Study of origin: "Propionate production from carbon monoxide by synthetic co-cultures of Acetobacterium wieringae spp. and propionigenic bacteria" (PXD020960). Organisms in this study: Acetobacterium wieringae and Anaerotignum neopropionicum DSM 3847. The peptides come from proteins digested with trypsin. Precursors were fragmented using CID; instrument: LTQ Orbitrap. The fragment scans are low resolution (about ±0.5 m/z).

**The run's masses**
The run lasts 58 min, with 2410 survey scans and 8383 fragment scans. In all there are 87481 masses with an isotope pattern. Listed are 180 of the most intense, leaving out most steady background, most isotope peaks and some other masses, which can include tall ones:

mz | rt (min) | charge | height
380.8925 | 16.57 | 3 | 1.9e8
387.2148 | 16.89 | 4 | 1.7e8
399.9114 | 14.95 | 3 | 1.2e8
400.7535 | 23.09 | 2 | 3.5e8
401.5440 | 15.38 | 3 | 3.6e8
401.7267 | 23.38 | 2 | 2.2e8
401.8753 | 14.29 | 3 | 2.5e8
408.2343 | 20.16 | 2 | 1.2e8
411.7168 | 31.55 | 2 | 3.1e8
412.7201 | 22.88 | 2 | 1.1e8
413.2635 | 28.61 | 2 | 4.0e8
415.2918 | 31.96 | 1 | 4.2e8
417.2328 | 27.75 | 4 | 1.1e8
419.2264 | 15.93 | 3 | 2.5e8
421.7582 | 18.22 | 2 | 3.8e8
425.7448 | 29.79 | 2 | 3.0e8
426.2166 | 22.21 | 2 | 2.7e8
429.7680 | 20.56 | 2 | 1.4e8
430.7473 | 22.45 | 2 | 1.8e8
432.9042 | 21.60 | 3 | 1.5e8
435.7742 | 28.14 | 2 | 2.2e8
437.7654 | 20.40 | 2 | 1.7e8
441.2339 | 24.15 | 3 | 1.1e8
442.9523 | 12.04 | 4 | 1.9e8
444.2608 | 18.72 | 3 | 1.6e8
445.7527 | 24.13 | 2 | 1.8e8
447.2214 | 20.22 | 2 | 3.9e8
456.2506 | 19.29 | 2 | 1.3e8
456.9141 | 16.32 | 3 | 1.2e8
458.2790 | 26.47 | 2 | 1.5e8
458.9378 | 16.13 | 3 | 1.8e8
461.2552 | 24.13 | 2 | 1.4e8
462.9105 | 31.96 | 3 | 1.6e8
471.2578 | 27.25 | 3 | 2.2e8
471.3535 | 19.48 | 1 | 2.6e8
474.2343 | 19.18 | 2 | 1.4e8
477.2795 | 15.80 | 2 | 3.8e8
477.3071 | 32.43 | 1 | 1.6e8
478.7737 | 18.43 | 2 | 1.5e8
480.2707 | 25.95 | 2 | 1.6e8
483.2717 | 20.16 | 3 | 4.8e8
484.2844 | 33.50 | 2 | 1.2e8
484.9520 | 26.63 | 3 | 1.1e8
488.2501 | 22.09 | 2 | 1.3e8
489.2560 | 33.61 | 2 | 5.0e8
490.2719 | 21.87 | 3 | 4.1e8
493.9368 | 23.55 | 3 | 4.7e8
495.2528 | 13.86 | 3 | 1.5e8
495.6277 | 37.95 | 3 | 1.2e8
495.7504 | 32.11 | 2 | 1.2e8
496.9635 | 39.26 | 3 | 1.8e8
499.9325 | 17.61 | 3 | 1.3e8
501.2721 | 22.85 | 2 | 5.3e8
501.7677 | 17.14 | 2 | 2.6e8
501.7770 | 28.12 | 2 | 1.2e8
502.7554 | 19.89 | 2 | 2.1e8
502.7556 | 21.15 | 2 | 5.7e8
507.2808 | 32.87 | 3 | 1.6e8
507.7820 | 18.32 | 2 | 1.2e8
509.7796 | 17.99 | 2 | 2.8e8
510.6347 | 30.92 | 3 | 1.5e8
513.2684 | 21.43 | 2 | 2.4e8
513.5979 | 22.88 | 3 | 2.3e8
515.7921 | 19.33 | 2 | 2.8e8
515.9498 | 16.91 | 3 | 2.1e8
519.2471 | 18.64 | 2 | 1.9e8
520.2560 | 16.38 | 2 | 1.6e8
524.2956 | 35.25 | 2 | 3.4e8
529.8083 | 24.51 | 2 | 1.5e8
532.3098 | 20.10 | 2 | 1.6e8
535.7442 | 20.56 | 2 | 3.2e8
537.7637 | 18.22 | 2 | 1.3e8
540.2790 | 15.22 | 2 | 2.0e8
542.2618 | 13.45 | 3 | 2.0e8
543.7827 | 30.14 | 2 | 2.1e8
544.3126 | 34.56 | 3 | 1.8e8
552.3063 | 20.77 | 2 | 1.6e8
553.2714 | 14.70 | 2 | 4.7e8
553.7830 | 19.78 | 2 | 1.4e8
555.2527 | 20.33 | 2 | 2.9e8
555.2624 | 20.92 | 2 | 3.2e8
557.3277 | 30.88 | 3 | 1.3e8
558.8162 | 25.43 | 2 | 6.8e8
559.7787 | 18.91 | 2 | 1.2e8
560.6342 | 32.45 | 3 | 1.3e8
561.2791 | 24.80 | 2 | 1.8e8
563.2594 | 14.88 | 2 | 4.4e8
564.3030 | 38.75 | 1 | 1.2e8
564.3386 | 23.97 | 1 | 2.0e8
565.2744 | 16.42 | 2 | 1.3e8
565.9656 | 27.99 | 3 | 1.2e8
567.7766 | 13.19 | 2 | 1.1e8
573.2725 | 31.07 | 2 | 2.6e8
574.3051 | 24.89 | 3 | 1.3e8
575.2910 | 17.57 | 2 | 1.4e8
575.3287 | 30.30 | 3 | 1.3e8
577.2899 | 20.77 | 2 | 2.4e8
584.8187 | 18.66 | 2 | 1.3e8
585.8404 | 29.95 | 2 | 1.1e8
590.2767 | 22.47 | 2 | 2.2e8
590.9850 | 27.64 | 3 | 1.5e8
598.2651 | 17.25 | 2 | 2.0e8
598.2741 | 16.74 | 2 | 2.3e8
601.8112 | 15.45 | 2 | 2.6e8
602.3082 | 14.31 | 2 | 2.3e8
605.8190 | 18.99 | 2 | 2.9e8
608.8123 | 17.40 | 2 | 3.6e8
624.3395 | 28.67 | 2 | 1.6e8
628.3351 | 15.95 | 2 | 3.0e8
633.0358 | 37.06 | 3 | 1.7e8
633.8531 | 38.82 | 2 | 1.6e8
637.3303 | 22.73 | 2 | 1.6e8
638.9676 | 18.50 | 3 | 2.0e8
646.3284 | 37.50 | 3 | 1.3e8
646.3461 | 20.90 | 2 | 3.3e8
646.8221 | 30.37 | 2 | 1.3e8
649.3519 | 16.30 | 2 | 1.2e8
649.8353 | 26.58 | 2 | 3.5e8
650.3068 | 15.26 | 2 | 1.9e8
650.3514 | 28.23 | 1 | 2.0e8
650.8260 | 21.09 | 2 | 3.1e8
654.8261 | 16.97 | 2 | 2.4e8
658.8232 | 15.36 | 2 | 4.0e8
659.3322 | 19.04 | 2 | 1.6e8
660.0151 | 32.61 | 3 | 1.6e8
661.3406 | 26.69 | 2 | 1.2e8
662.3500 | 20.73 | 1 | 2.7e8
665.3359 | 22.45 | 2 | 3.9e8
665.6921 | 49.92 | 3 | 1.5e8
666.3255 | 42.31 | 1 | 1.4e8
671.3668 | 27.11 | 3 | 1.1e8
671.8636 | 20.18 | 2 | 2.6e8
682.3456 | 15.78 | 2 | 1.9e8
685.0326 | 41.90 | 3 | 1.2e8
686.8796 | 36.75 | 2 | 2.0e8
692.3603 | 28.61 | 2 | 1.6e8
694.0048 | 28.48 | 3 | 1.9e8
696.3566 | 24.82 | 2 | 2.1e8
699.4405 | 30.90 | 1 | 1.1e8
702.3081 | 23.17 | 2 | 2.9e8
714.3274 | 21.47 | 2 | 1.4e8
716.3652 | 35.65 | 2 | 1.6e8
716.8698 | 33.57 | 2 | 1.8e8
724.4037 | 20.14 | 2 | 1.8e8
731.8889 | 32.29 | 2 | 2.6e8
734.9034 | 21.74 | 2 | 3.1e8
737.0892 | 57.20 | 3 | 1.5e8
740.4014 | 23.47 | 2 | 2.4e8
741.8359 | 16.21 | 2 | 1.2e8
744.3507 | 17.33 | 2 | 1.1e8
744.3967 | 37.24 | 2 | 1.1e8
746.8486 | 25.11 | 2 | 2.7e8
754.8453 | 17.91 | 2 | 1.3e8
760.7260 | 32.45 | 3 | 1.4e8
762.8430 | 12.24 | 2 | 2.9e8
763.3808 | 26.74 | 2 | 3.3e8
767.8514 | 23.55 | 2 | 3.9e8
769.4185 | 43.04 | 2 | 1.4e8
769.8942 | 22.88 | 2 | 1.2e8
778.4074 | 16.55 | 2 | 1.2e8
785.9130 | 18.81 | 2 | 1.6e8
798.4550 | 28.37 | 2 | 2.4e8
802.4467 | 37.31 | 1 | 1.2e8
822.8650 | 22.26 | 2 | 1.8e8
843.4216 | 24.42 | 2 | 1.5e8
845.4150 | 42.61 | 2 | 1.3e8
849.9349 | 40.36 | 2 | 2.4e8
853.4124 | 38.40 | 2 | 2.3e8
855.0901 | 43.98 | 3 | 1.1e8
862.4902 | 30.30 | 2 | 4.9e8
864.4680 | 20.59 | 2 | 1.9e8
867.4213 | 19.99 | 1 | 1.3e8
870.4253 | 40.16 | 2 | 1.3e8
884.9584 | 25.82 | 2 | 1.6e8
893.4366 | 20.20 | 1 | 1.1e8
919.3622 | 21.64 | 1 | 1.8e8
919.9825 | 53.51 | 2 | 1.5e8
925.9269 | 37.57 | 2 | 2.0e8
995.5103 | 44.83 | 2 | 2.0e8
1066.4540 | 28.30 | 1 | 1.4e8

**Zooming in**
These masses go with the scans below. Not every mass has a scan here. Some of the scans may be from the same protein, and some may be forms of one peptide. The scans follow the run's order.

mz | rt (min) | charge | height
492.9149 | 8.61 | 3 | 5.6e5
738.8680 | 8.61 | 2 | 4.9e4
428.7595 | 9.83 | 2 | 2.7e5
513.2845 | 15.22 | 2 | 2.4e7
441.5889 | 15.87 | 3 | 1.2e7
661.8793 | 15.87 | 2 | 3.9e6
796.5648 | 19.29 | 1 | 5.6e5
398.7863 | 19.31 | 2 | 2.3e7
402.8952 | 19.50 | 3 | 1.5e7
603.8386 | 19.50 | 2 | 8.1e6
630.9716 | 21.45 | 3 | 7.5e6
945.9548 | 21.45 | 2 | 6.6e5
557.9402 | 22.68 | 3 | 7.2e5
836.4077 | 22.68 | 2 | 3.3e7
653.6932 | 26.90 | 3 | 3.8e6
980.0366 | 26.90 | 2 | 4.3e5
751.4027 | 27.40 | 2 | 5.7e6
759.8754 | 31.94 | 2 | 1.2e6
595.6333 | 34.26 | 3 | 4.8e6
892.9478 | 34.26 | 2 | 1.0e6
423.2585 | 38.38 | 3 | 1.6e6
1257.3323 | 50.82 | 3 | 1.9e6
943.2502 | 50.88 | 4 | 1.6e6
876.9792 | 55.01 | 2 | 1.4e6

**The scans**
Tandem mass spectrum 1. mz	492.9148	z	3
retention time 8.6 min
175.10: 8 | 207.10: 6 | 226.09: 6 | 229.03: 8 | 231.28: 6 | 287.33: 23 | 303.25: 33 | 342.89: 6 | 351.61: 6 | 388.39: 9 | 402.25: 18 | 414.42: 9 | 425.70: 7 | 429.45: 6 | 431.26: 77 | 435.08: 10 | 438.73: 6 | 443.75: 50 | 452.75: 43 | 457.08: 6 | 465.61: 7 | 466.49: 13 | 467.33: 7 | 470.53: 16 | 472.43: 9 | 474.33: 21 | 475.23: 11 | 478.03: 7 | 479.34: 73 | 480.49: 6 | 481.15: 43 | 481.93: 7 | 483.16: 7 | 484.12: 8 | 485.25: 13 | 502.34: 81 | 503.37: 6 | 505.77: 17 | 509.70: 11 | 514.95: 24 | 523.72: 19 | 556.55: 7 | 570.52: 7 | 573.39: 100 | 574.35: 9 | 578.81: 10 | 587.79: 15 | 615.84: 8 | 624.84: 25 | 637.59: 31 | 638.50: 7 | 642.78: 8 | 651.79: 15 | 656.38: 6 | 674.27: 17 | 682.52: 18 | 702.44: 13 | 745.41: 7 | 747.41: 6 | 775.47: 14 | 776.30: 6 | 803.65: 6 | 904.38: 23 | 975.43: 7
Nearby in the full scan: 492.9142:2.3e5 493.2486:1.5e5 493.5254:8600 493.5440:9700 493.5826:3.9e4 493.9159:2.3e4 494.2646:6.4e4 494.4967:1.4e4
Interpretation: LDKTSETEAAQQR (99%)
Peak assignments: y1 (175.10); b2 (229.03); y5++ (287.33); y2 (303.25); b7++ (388.39); y7++ (402.25); y3 (431.26); b8-H2O++ (443.75); b8++ (452.75); b9-H2O++ (479.34); y4-NH3 (485.25); y4 (502.34); y4 isotope (503.37); b10-H2O++ (514.95); b10++ (523.72); y5 (573.39); y5 isotope (574.35); b11-H2O++ (578.81); b11++ (587.79); y11++ (624.84); b12++ (651.79); b6-H2O (656.38); y12++ (682.52); y6 (702.44); b7 (775.47); b7 isotope (776.30); b8 (904.38); b9 (975.43)

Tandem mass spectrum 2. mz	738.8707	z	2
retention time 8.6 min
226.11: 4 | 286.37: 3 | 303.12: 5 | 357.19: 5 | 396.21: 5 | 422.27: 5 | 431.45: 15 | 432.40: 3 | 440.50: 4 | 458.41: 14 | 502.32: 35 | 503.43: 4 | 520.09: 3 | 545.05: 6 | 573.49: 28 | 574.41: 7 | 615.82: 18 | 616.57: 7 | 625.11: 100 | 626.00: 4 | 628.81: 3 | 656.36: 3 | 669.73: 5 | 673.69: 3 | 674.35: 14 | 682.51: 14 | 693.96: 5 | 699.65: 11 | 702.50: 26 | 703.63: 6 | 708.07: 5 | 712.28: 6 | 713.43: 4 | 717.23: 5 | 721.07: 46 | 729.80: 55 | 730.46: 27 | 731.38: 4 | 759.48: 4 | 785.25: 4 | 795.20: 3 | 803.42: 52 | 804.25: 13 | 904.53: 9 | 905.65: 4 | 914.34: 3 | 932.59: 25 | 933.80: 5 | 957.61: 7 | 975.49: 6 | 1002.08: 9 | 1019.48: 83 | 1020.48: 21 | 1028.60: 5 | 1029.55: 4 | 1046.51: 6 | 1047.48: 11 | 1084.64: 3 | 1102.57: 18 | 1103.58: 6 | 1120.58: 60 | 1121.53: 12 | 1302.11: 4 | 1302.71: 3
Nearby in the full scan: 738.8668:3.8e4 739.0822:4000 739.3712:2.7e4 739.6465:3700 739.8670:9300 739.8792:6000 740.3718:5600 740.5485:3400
Same neutral mass as scan 1, at another charge and at about the same time. Shared peaks include scan 1's b9, y2, y3, y4, y5, y6, y11++ and y12++.
Interpretation: LDKTSETEAAQQR (99%)
Peak assignments: y2-NH3 (286.37); y2 (303.12); b3 (357.19); y3 (431.45); y3 isotope (432.40); b4-H2O (440.50); b4 (458.41); y4 (502.32); y4 isotope (503.43); y5 (573.49); y5 isotope (574.41); y11-H2O++ (615.82); y11++ (625.11); b6-H2O (656.36); b6 (674.35); y12++ (682.51); y6 (702.50); y6 isotope (703.63); parent-H2O++ (729.80); y7 (803.42); y7 isotope (804.25); b8 (904.53); b8 isotope (905.65); y8 (932.59); b9-H2O (957.61); b9 (975.49); y9 (1019.48); y9 isotope (1020.48); b10-H2O (1028.60); b10 (1046.51); y10-H2O (1102.57); y10 (1120.58); y10 isotope (1121.53); b12 (1302.71)

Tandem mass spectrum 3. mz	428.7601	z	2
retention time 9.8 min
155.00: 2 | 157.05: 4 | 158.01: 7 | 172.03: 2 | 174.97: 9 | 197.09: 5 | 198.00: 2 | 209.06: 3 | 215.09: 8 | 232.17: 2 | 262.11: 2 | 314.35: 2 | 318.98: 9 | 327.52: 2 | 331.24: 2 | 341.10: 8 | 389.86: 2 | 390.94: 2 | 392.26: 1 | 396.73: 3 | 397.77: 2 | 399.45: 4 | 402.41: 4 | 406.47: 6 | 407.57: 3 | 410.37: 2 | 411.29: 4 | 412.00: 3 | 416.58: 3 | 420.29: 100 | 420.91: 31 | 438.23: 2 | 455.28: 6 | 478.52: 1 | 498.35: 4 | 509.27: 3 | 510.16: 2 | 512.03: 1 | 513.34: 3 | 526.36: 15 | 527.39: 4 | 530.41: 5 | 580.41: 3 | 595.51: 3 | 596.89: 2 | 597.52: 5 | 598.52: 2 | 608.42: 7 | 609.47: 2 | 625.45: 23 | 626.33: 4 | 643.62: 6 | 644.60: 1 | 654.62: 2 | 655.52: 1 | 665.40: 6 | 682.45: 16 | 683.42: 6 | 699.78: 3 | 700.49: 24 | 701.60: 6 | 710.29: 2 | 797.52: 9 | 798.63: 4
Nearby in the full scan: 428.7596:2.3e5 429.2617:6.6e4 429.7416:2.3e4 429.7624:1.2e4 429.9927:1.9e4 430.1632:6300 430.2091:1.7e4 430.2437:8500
Interpretation: RGIQAVGR (99%)
Peak assignments: b2-NH3 (197.09); y2 (232.17); y3 (331.24); b4-NH3 (438.23); b4 (455.28); a5 (498.35); b5-NH3 (509.27); y5-NH3 (513.34); b5 (526.36); b5 isotope (527.39); y5 (530.41); b6-NH3 (608.42); b6-NH3 isotope (609.47); b6 (625.45); b7-NH3 (665.40); b7 (682.45); y7 (700.49); y7 isotope (701.60)

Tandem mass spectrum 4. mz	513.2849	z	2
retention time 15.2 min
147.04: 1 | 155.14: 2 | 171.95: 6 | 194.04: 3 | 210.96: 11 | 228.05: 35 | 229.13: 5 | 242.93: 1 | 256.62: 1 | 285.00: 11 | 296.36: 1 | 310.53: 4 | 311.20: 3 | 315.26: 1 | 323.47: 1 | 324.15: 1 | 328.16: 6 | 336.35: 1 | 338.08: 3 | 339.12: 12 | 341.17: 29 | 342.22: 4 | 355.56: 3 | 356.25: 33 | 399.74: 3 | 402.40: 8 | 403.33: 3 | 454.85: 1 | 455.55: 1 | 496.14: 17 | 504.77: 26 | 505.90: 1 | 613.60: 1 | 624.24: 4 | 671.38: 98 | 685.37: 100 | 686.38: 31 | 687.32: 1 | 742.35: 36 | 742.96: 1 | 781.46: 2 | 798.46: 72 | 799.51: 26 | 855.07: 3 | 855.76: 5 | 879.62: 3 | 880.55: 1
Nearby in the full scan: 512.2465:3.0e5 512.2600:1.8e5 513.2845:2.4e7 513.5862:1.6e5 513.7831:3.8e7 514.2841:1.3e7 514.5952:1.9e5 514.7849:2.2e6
Interpretation: VQLPADSPAK (99%)
Peak assignments: b2-NH3 (210.96); b2 (228.05); b3 (341.17); y8++ (399.74); y4 (402.40); y4 isotope (403.33); b6 (624.24); y7 (685.37); y7 isotope (686.38); y8 (798.46); y8 isotope (799.51); b9 (879.62); b9 isotope (880.55)

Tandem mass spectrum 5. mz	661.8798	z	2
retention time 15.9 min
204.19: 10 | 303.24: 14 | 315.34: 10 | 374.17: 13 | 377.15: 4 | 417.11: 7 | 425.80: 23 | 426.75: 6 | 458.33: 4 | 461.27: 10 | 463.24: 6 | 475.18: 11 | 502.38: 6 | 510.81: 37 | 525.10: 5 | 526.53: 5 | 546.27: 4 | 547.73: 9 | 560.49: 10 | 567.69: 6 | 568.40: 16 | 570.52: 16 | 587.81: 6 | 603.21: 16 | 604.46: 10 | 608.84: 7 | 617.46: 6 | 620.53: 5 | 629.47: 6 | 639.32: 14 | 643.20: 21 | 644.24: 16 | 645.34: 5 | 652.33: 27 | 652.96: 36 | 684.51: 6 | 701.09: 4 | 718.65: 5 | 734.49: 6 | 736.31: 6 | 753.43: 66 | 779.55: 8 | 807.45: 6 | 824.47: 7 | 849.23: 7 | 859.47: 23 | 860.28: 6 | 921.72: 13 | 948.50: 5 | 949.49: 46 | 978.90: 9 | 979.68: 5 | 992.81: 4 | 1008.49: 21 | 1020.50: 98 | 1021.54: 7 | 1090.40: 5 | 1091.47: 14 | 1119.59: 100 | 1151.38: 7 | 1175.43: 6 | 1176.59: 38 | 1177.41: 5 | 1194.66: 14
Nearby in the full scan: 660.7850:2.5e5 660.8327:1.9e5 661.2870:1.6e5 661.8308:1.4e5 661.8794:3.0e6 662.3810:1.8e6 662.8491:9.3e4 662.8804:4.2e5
Interpretation: SARPNINPVAVGK (99%)
Peak assignments: y2 (204.19); y3 (303.24); b3 (315.34); y4 (374.17); b8++ (425.80); b10++ (510.81); b11++ (560.49); y6 (570.52); b6 (639.32); parent-H2O++ (652.96); y7 (684.51); b7-NH3 (736.31); b7 (753.43); b9 (949.49); y10 (1008.49); b10 (1020.50); b10 isotope (1021.54); b11 (1119.59); b12 (1176.59); b12 isotope (1177.41)

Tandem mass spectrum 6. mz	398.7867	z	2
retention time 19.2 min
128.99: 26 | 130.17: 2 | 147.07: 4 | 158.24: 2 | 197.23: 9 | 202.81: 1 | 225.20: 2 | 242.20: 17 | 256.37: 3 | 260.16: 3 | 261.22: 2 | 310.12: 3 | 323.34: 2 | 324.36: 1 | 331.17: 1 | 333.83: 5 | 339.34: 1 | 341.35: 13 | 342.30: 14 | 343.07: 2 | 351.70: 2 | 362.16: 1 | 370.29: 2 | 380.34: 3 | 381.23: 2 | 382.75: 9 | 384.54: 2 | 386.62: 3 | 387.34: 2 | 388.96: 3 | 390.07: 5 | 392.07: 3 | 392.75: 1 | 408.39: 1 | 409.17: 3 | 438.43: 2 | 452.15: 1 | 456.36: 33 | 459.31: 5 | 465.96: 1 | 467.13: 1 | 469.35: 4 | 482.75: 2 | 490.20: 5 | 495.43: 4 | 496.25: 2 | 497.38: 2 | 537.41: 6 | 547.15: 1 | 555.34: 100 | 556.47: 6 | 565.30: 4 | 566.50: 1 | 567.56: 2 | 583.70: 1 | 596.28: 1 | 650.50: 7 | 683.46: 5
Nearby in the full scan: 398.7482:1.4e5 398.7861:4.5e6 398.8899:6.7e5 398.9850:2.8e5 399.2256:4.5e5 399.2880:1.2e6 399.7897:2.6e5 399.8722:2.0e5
Interpretation: LKVPVIK (99%)
Peak assignments: y1-H2O (128.99); y1 (147.07); b2-NH3 (225.20); b2 (242.20); y2 (260.16); b3-H2O (323.34); b3 (341.35); y3-NH3 or y6++ (342.30); y4 (456.36); b5 (537.41); y5 (555.34); y5 isotope (556.47); b6 (650.50); y6 (683.46)

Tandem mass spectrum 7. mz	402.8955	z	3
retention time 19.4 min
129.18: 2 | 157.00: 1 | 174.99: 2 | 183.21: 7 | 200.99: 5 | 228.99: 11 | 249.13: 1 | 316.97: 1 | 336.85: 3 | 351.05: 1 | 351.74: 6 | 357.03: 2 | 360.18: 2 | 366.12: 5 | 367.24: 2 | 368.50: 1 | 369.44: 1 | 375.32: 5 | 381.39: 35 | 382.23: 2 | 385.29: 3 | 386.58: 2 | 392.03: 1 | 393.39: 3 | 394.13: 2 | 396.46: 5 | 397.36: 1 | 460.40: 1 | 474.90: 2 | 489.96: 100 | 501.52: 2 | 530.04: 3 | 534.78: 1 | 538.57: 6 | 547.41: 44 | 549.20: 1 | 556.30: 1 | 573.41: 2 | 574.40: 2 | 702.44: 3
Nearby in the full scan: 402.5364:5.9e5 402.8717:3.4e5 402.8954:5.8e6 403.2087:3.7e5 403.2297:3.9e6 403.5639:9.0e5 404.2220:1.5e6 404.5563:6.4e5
Interpretation: LDYIKENALK (98%)
Peak assignments: b2 or y6-H2O+++ (228.99); y6++ (351.74); b6++ (381.39); y8++ (489.96); y9++ (547.41); y6 (702.44)

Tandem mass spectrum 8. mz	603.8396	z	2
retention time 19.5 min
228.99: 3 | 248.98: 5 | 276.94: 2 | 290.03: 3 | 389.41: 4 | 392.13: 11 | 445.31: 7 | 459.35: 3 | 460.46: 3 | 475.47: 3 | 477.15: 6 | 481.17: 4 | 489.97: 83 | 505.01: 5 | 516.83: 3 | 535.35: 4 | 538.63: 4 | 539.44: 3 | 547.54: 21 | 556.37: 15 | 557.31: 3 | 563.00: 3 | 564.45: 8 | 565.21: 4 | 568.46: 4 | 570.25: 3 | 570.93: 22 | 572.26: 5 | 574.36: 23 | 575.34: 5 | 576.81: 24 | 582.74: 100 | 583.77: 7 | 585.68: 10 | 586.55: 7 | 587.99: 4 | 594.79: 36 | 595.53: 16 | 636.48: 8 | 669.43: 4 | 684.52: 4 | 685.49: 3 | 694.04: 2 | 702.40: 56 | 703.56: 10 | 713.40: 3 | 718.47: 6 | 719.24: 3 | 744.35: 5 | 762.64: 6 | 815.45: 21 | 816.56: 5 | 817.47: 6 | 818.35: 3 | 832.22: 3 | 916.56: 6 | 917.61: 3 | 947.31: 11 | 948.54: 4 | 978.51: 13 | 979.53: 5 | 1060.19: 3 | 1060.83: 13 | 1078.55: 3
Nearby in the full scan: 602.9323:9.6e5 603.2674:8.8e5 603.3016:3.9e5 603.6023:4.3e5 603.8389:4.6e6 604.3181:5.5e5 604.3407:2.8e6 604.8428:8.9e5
Same neutral mass as scan 7, at another charge and at about the same time. The peaks in common include scan 7's y6, y8++ and y9++.
Interpretation: LDYIKENALK (99%)
Peak assignments: b3 (392.13); y4 (445.31); a4 (477.15); y8++ (489.97); y9++ (547.54); y5-H2O (556.37); y5 (574.36); y5 isotope (575.34); parent-H2O++ (594.79); y6 (702.40); y6 isotope (703.56); b6-H2O (744.35); y7 (815.45); y7 isotope (816.56); y8 (978.51); y8 isotope (979.53)

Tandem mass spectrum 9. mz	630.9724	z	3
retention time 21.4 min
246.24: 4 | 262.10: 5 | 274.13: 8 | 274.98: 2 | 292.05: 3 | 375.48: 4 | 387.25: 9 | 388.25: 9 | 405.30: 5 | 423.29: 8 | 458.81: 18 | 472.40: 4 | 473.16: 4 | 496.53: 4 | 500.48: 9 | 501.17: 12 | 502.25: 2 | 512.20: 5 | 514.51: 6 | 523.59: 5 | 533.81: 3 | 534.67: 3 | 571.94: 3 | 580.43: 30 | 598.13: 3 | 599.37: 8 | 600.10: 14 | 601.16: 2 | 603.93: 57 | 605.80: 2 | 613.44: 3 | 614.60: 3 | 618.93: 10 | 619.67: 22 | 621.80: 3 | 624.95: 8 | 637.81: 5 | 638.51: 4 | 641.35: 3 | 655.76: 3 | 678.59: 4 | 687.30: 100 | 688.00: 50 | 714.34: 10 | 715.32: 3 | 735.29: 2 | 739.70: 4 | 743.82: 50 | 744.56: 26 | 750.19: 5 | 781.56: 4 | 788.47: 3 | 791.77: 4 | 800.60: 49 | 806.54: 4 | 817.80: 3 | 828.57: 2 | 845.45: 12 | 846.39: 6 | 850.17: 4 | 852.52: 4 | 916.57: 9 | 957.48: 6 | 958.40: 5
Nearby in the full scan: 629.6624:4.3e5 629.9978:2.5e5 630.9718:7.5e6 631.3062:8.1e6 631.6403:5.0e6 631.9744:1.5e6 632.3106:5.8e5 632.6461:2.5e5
Interpretation: QYIIVDNEAGM[Oxidation]EHLSR (99%)
Peak assignments: y2 (262.10); b2-H2O (274.13); b2 (292.05); b3-H2O or y10+++ (387.25); b3 (405.30); y7++ (423.29); y8++ or y12+++ (458.81); b4-H2O (500.48); b4-NH3 (501.17); b4-NH3 isotope (502.25); y4 (512.20); y10++ (580.43); b5-H2O (599.37); y11++ (637.81); y5 (641.35); y12++ (687.30); b6-H2O (714.34); y13++ (743.82); y6 (788.47); y14++ (800.60); y7 (845.45); y8 (916.57)

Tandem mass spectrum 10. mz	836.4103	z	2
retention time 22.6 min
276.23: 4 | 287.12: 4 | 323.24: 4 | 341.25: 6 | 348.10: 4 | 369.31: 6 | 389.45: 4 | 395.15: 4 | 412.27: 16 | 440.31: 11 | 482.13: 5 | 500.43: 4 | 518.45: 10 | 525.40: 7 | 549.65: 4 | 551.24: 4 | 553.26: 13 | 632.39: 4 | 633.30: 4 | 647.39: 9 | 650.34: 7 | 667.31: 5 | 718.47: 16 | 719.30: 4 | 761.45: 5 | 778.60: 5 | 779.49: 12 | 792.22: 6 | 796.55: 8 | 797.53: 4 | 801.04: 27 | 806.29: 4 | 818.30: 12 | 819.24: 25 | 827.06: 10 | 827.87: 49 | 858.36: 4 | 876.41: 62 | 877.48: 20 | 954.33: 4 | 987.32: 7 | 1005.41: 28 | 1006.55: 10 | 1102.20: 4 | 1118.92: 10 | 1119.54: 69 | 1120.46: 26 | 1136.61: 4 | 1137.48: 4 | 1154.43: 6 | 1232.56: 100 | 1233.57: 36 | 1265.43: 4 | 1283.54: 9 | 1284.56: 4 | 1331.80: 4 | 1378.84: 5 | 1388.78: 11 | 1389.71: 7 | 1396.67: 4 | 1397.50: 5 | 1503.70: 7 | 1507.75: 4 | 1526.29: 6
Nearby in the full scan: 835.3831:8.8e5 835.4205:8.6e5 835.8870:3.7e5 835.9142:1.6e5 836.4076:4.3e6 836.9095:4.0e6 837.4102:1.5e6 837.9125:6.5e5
Interpretation: APDGVLNEGTAEEIEK (99%)
Peak assignments: y2 (276.23); b4-H2O (323.24); b4 (341.25); y3 (389.45); a5 (412.27); b5 (440.31); y4-H2O (500.43); y4 (518.45); a6 (525.40); b6 (553.26); y5 (647.39); b7-NH3 (650.34); b7 (667.31); y6 (718.47); y6 isotope (719.30); b8-NH3 (779.49); b8 (796.55); b8 isotope (797.53); y15++ (801.04); y7 (819.24); y8-H2O (858.36); y8 (876.41); y8 isotope (877.48); b10 (954.33); y9 (1005.41); y9 isotope (1006.55); y10 (1119.54); y10 isotope (1120.46); b12-H2O (1136.61); b12 (1154.43); y11 (1232.56); y11 isotope (1233.57); b13 (1283.54); b13 isotope (1284.56); y12 (1331.80); b14-H2O (1378.84); y13 (1388.78); y13 isotope (1389.71); b14 (1396.67); b14 isotope (1397.50); y14 (1503.70); b15-H2O (1507.75)

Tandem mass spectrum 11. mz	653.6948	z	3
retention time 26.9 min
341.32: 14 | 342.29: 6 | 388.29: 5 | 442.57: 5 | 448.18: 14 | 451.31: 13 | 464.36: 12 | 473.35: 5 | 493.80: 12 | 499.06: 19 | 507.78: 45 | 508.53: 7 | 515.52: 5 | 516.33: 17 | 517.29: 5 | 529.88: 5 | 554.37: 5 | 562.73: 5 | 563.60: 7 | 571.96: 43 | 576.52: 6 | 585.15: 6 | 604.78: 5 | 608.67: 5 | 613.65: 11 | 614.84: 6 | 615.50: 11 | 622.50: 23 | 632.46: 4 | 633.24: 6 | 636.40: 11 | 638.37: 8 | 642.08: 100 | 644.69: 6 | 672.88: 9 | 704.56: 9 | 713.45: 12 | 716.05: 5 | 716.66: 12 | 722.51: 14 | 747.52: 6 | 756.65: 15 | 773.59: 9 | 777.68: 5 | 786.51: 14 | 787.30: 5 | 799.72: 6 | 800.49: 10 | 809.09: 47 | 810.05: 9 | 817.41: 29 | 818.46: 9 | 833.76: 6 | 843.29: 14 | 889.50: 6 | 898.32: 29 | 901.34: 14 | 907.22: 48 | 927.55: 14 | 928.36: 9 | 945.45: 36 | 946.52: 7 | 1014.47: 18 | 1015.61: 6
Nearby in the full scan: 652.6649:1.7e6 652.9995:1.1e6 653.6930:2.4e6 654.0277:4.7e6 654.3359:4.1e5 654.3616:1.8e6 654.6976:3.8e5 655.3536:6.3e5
Interpretation: GPGHVPLDQIQTTVQLQK (99%)
Peak assignments: y3 (388.29); b5 (448.18); b9++ (451.31); y8++ (473.35); b10++ (507.78); y4 (516.33); y4 isotope (517.29); y9++ (529.88); b11++ (571.96); b12++ (622.50); b13++ (672.88); b14-H2O++ (713.45); b14++ (722.51); y13++ (756.65); b15++ (786.51); y7 (817.41); y7 isotope (818.46); b9 (901.34); b17++ (907.22); y8 (945.45); y8 isotope (946.52); b10 (1014.47); b10 isotope (1015.61)

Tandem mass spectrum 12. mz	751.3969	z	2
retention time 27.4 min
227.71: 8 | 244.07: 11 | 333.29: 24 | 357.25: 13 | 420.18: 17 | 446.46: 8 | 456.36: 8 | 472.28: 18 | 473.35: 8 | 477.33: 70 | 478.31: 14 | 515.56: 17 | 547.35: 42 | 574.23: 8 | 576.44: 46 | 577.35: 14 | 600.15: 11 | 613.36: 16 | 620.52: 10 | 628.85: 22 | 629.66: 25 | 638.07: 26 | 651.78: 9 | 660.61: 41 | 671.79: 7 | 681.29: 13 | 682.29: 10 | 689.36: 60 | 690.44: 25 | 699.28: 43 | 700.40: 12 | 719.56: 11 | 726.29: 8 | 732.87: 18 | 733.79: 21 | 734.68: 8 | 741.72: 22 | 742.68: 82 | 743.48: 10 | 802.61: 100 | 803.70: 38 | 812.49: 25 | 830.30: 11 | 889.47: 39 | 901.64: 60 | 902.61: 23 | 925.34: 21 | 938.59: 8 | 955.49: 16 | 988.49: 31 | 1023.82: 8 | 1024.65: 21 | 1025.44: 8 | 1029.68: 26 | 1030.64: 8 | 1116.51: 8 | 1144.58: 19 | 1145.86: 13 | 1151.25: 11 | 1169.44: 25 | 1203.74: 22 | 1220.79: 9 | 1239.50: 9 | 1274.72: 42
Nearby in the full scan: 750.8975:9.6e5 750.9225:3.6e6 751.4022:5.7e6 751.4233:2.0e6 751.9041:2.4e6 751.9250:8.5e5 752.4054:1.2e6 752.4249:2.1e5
Interpretation: NIASQVNDITISAR (90%)
Peak assignments: y3 (333.29); y4 (446.46); y5 (547.35); b6 (613.36); y12++ (638.07); y6 (660.61); parent-H2O++ (742.68); y8 (889.47); b9-NH3 (938.59); b9 (955.49); y9 (988.49); y10 (1116.51); y11 (1203.74); y12 (1274.72)

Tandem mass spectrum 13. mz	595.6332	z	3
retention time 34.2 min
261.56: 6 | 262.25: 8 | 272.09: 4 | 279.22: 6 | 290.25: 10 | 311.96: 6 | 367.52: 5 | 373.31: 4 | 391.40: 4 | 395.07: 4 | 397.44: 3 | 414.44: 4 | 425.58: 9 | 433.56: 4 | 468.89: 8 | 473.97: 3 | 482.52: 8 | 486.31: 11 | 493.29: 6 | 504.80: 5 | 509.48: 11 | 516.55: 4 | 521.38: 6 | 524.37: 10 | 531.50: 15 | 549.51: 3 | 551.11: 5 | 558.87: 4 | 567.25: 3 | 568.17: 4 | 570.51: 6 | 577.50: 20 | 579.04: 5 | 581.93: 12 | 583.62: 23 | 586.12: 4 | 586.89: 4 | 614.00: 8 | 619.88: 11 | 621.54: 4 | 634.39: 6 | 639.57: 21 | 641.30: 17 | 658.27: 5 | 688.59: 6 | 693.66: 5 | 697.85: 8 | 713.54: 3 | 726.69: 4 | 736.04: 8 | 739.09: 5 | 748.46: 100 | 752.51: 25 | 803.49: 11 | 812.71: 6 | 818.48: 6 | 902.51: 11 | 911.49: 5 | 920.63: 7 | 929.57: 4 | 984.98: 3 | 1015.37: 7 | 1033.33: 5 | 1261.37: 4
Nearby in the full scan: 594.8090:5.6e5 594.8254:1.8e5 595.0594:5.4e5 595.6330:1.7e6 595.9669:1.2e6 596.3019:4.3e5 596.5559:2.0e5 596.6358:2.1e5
Interpretation: C[Carbamidomethyl]ETITEGEIIDVIHR (99%)
Peak assignments: a2 (262.25); b2 (290.25); b3-H2O (373.31); b3 (391.40); y3 (425.58); y7++ (433.56); b4-H2O (486.31); y4 (524.37); a5 (577.50); y10-H2O++ (581.93); y5-H2O (621.54); y5 (639.57); y11++ (641.30); y12++ (697.85); y13++ (748.46); y6 (752.51); b8-H2O (902.51); b8 (920.63)

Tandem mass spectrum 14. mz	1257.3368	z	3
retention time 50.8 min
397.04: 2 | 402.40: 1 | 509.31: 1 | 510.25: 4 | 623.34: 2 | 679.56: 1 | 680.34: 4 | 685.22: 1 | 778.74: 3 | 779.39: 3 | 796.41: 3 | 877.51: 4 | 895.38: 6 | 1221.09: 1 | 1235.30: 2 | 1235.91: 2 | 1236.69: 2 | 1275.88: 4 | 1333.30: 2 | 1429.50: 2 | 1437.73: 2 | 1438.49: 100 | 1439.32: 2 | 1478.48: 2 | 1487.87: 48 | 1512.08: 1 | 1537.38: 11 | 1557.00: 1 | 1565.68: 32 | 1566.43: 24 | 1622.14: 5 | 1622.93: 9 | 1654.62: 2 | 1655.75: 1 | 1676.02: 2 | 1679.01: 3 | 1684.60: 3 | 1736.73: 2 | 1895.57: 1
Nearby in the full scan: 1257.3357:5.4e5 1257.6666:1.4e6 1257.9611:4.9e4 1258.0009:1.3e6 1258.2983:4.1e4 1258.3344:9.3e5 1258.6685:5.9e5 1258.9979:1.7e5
Interpretation: QGLDLIGVVPLDQNVFEYDAYGKPLVQLPADSPAK (90%)
Peak assignments: b5-NH3 (510.25); b6-NH3 (623.34); b7-NH3 (680.34); y7 (685.22); b8-NH3 (779.39); b8 (796.41); b9-H2O (877.51); b9 (895.38); y23++ (1275.88); y26++ (1438.49); y27++ (1487.87); y28++ (1537.38); y29++ (1565.68); y30++ (1622.14); y16 (1654.62); y16 isotope (1655.75); y31++ (1679.01); b31++ (1684.60); y32++ (1736.73)

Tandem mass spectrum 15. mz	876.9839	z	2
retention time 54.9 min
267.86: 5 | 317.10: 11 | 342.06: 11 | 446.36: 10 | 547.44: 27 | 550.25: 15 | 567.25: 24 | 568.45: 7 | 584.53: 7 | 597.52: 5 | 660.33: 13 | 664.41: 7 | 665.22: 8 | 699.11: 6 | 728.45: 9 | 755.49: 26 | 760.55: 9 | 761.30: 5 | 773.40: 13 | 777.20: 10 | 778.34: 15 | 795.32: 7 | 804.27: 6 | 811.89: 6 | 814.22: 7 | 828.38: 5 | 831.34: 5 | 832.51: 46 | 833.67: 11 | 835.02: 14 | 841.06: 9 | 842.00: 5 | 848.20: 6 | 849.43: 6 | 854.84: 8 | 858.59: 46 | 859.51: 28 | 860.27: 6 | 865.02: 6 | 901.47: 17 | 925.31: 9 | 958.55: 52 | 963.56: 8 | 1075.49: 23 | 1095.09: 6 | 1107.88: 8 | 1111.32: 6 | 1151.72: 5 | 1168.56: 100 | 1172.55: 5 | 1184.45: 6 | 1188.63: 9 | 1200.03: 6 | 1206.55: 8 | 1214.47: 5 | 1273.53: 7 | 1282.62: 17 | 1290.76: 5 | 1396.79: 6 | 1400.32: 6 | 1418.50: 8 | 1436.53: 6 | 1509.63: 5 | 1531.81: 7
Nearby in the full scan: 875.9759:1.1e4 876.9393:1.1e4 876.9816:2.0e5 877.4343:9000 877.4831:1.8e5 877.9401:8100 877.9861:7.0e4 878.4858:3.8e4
Interpretation: ENLNNPIGQLLTELGK (99%)
Peak assignments: y3 (317.10); y4 (446.36); y5 (547.44); b5-H2O (567.25); y6 (660.33); b6-H2O (664.41); b6-NH3 (665.22); y13++ (699.11); y14++ or y7-H2O (755.49); y7 (773.40); b7-H2O (777.20); b7-NH3 (778.34); b7 (795.32); y8 (901.47); y9 (958.55); b9-NH3 (963.56); b10-H2O (1075.49); y11-NH3 (1151.72); y11 (1168.56); b11-H2O (1188.63); b11 (1206.55); y12 (1282.62); b12-NH3 (1290.76); y13 (1396.79); b13 (1436.53); y14 (1509.63); b14-H2O (1531.81)

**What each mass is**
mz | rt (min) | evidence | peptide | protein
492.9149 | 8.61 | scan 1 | LDKTSETEAAQQR | Uncharacterized protein (A0A1F2PHB1)
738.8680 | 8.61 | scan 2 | LDKTSETEAAQQR | Uncharacterized protein (A0A1F2PHB1)
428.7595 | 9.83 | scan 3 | RGIQAVGR | AAA family ATPase (A0A5D0WUD9)
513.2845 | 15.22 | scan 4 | VQLPADSPAK | AAA family ATPase (A0A5D0WUD9)
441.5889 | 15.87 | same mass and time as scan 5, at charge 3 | SARPNINPVAVGK | thiC
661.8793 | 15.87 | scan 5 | SARPNINPVAVGK | thiC
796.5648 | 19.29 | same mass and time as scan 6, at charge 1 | LKVPVIK | AAA family ATPase (A0A5D0WUD9)
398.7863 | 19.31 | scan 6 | LKVPVIK | AAA family ATPase (A0A5D0WUD9)
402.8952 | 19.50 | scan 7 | LDYIKENALK | L-2-hydroxyglutarate oxidase LhgO (A0A1F2PK47)
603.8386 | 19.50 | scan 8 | LDYIKENALK | L-2-hydroxyglutarate oxidase LhgO (A0A1F2PK47)
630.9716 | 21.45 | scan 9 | QYIIVDNEAGM[Oxidation]EHLSR | AAA family ATPase (A0A5D0WUD9)
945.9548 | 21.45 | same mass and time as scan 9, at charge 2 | QYIIVDNEAGM[Oxidation]EHLSR | AAA family ATPase (A0A5D0WUD9)
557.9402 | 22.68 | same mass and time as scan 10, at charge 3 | APDGVLNEGTAEEIEK | AAA family ATPase (A0A5D0WUD9)
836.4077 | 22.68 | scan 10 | APDGVLNEGTAEEIEK | AAA family ATPase (A0A5D0WUD9)
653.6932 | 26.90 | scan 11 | GPGHVPLDQIQTTVQLQK | thiC
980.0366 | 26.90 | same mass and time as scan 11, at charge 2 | GPGHVPLDQIQTTVQLQK | thiC
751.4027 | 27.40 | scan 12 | NIASQVNDITISAR | Uncharacterized protein (A0A1F2PHB1)
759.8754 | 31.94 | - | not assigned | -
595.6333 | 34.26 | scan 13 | C[Carbamidomethyl]ETITEGEIIDVIHR | L-2-hydroxyglutarate oxidase LhgO (A0A1F2PK47)
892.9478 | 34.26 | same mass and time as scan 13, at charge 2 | C[Carbamidomethyl]ETITEGEIIDVIHR | L-2-hydroxyglutarate oxidase LhgO (A0A1F2PK47)
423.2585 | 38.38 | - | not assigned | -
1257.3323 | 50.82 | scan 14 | QGLDLIGVVPLDQNVFEYDAYGKPLVQLPADSPAK | AAA family ATPase (A0A5D0WUD9)
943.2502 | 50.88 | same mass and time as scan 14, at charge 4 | QGLDLIGVVPLDQNVFEYDAYGKPLVQLPADSPAK | AAA family ATPase (A0A5D0WUD9)
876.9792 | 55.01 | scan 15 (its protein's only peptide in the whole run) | ENLNNPIGQLLTELGK | yhaO (rests on one peptide)

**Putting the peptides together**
- Scans 1, 2 and 12: 2 peptides of Uncharacterized protein (ACWI_23110, A0A1F2PHB1). These scans cover residues 166-179 and 368-380 of its 387 residues.
- Scans 3, 4, 6, 9, 10 and 14: 6 peptides of AAA family ATPase (FXB42_03280, A0A5D0WUD9). These scans cover residues 131-146, 164-171, 181-187 and 193-243 of its 262 residues.
- Scans 5 and 11: 2 peptides of Phosphomethylpyrimidine synthase (thiC, A0A5D0WVH8). These scans cover residues 44-56 and 265-282 of its 435 residues.
- Scans 7, 8 and 13: 2 peptides of L-2-hydroxyglutarate oxidase LhgO (lhgO_1, A0A1F2PK47). These scans cover residues 283-292 and 409-423 of its 490 residues.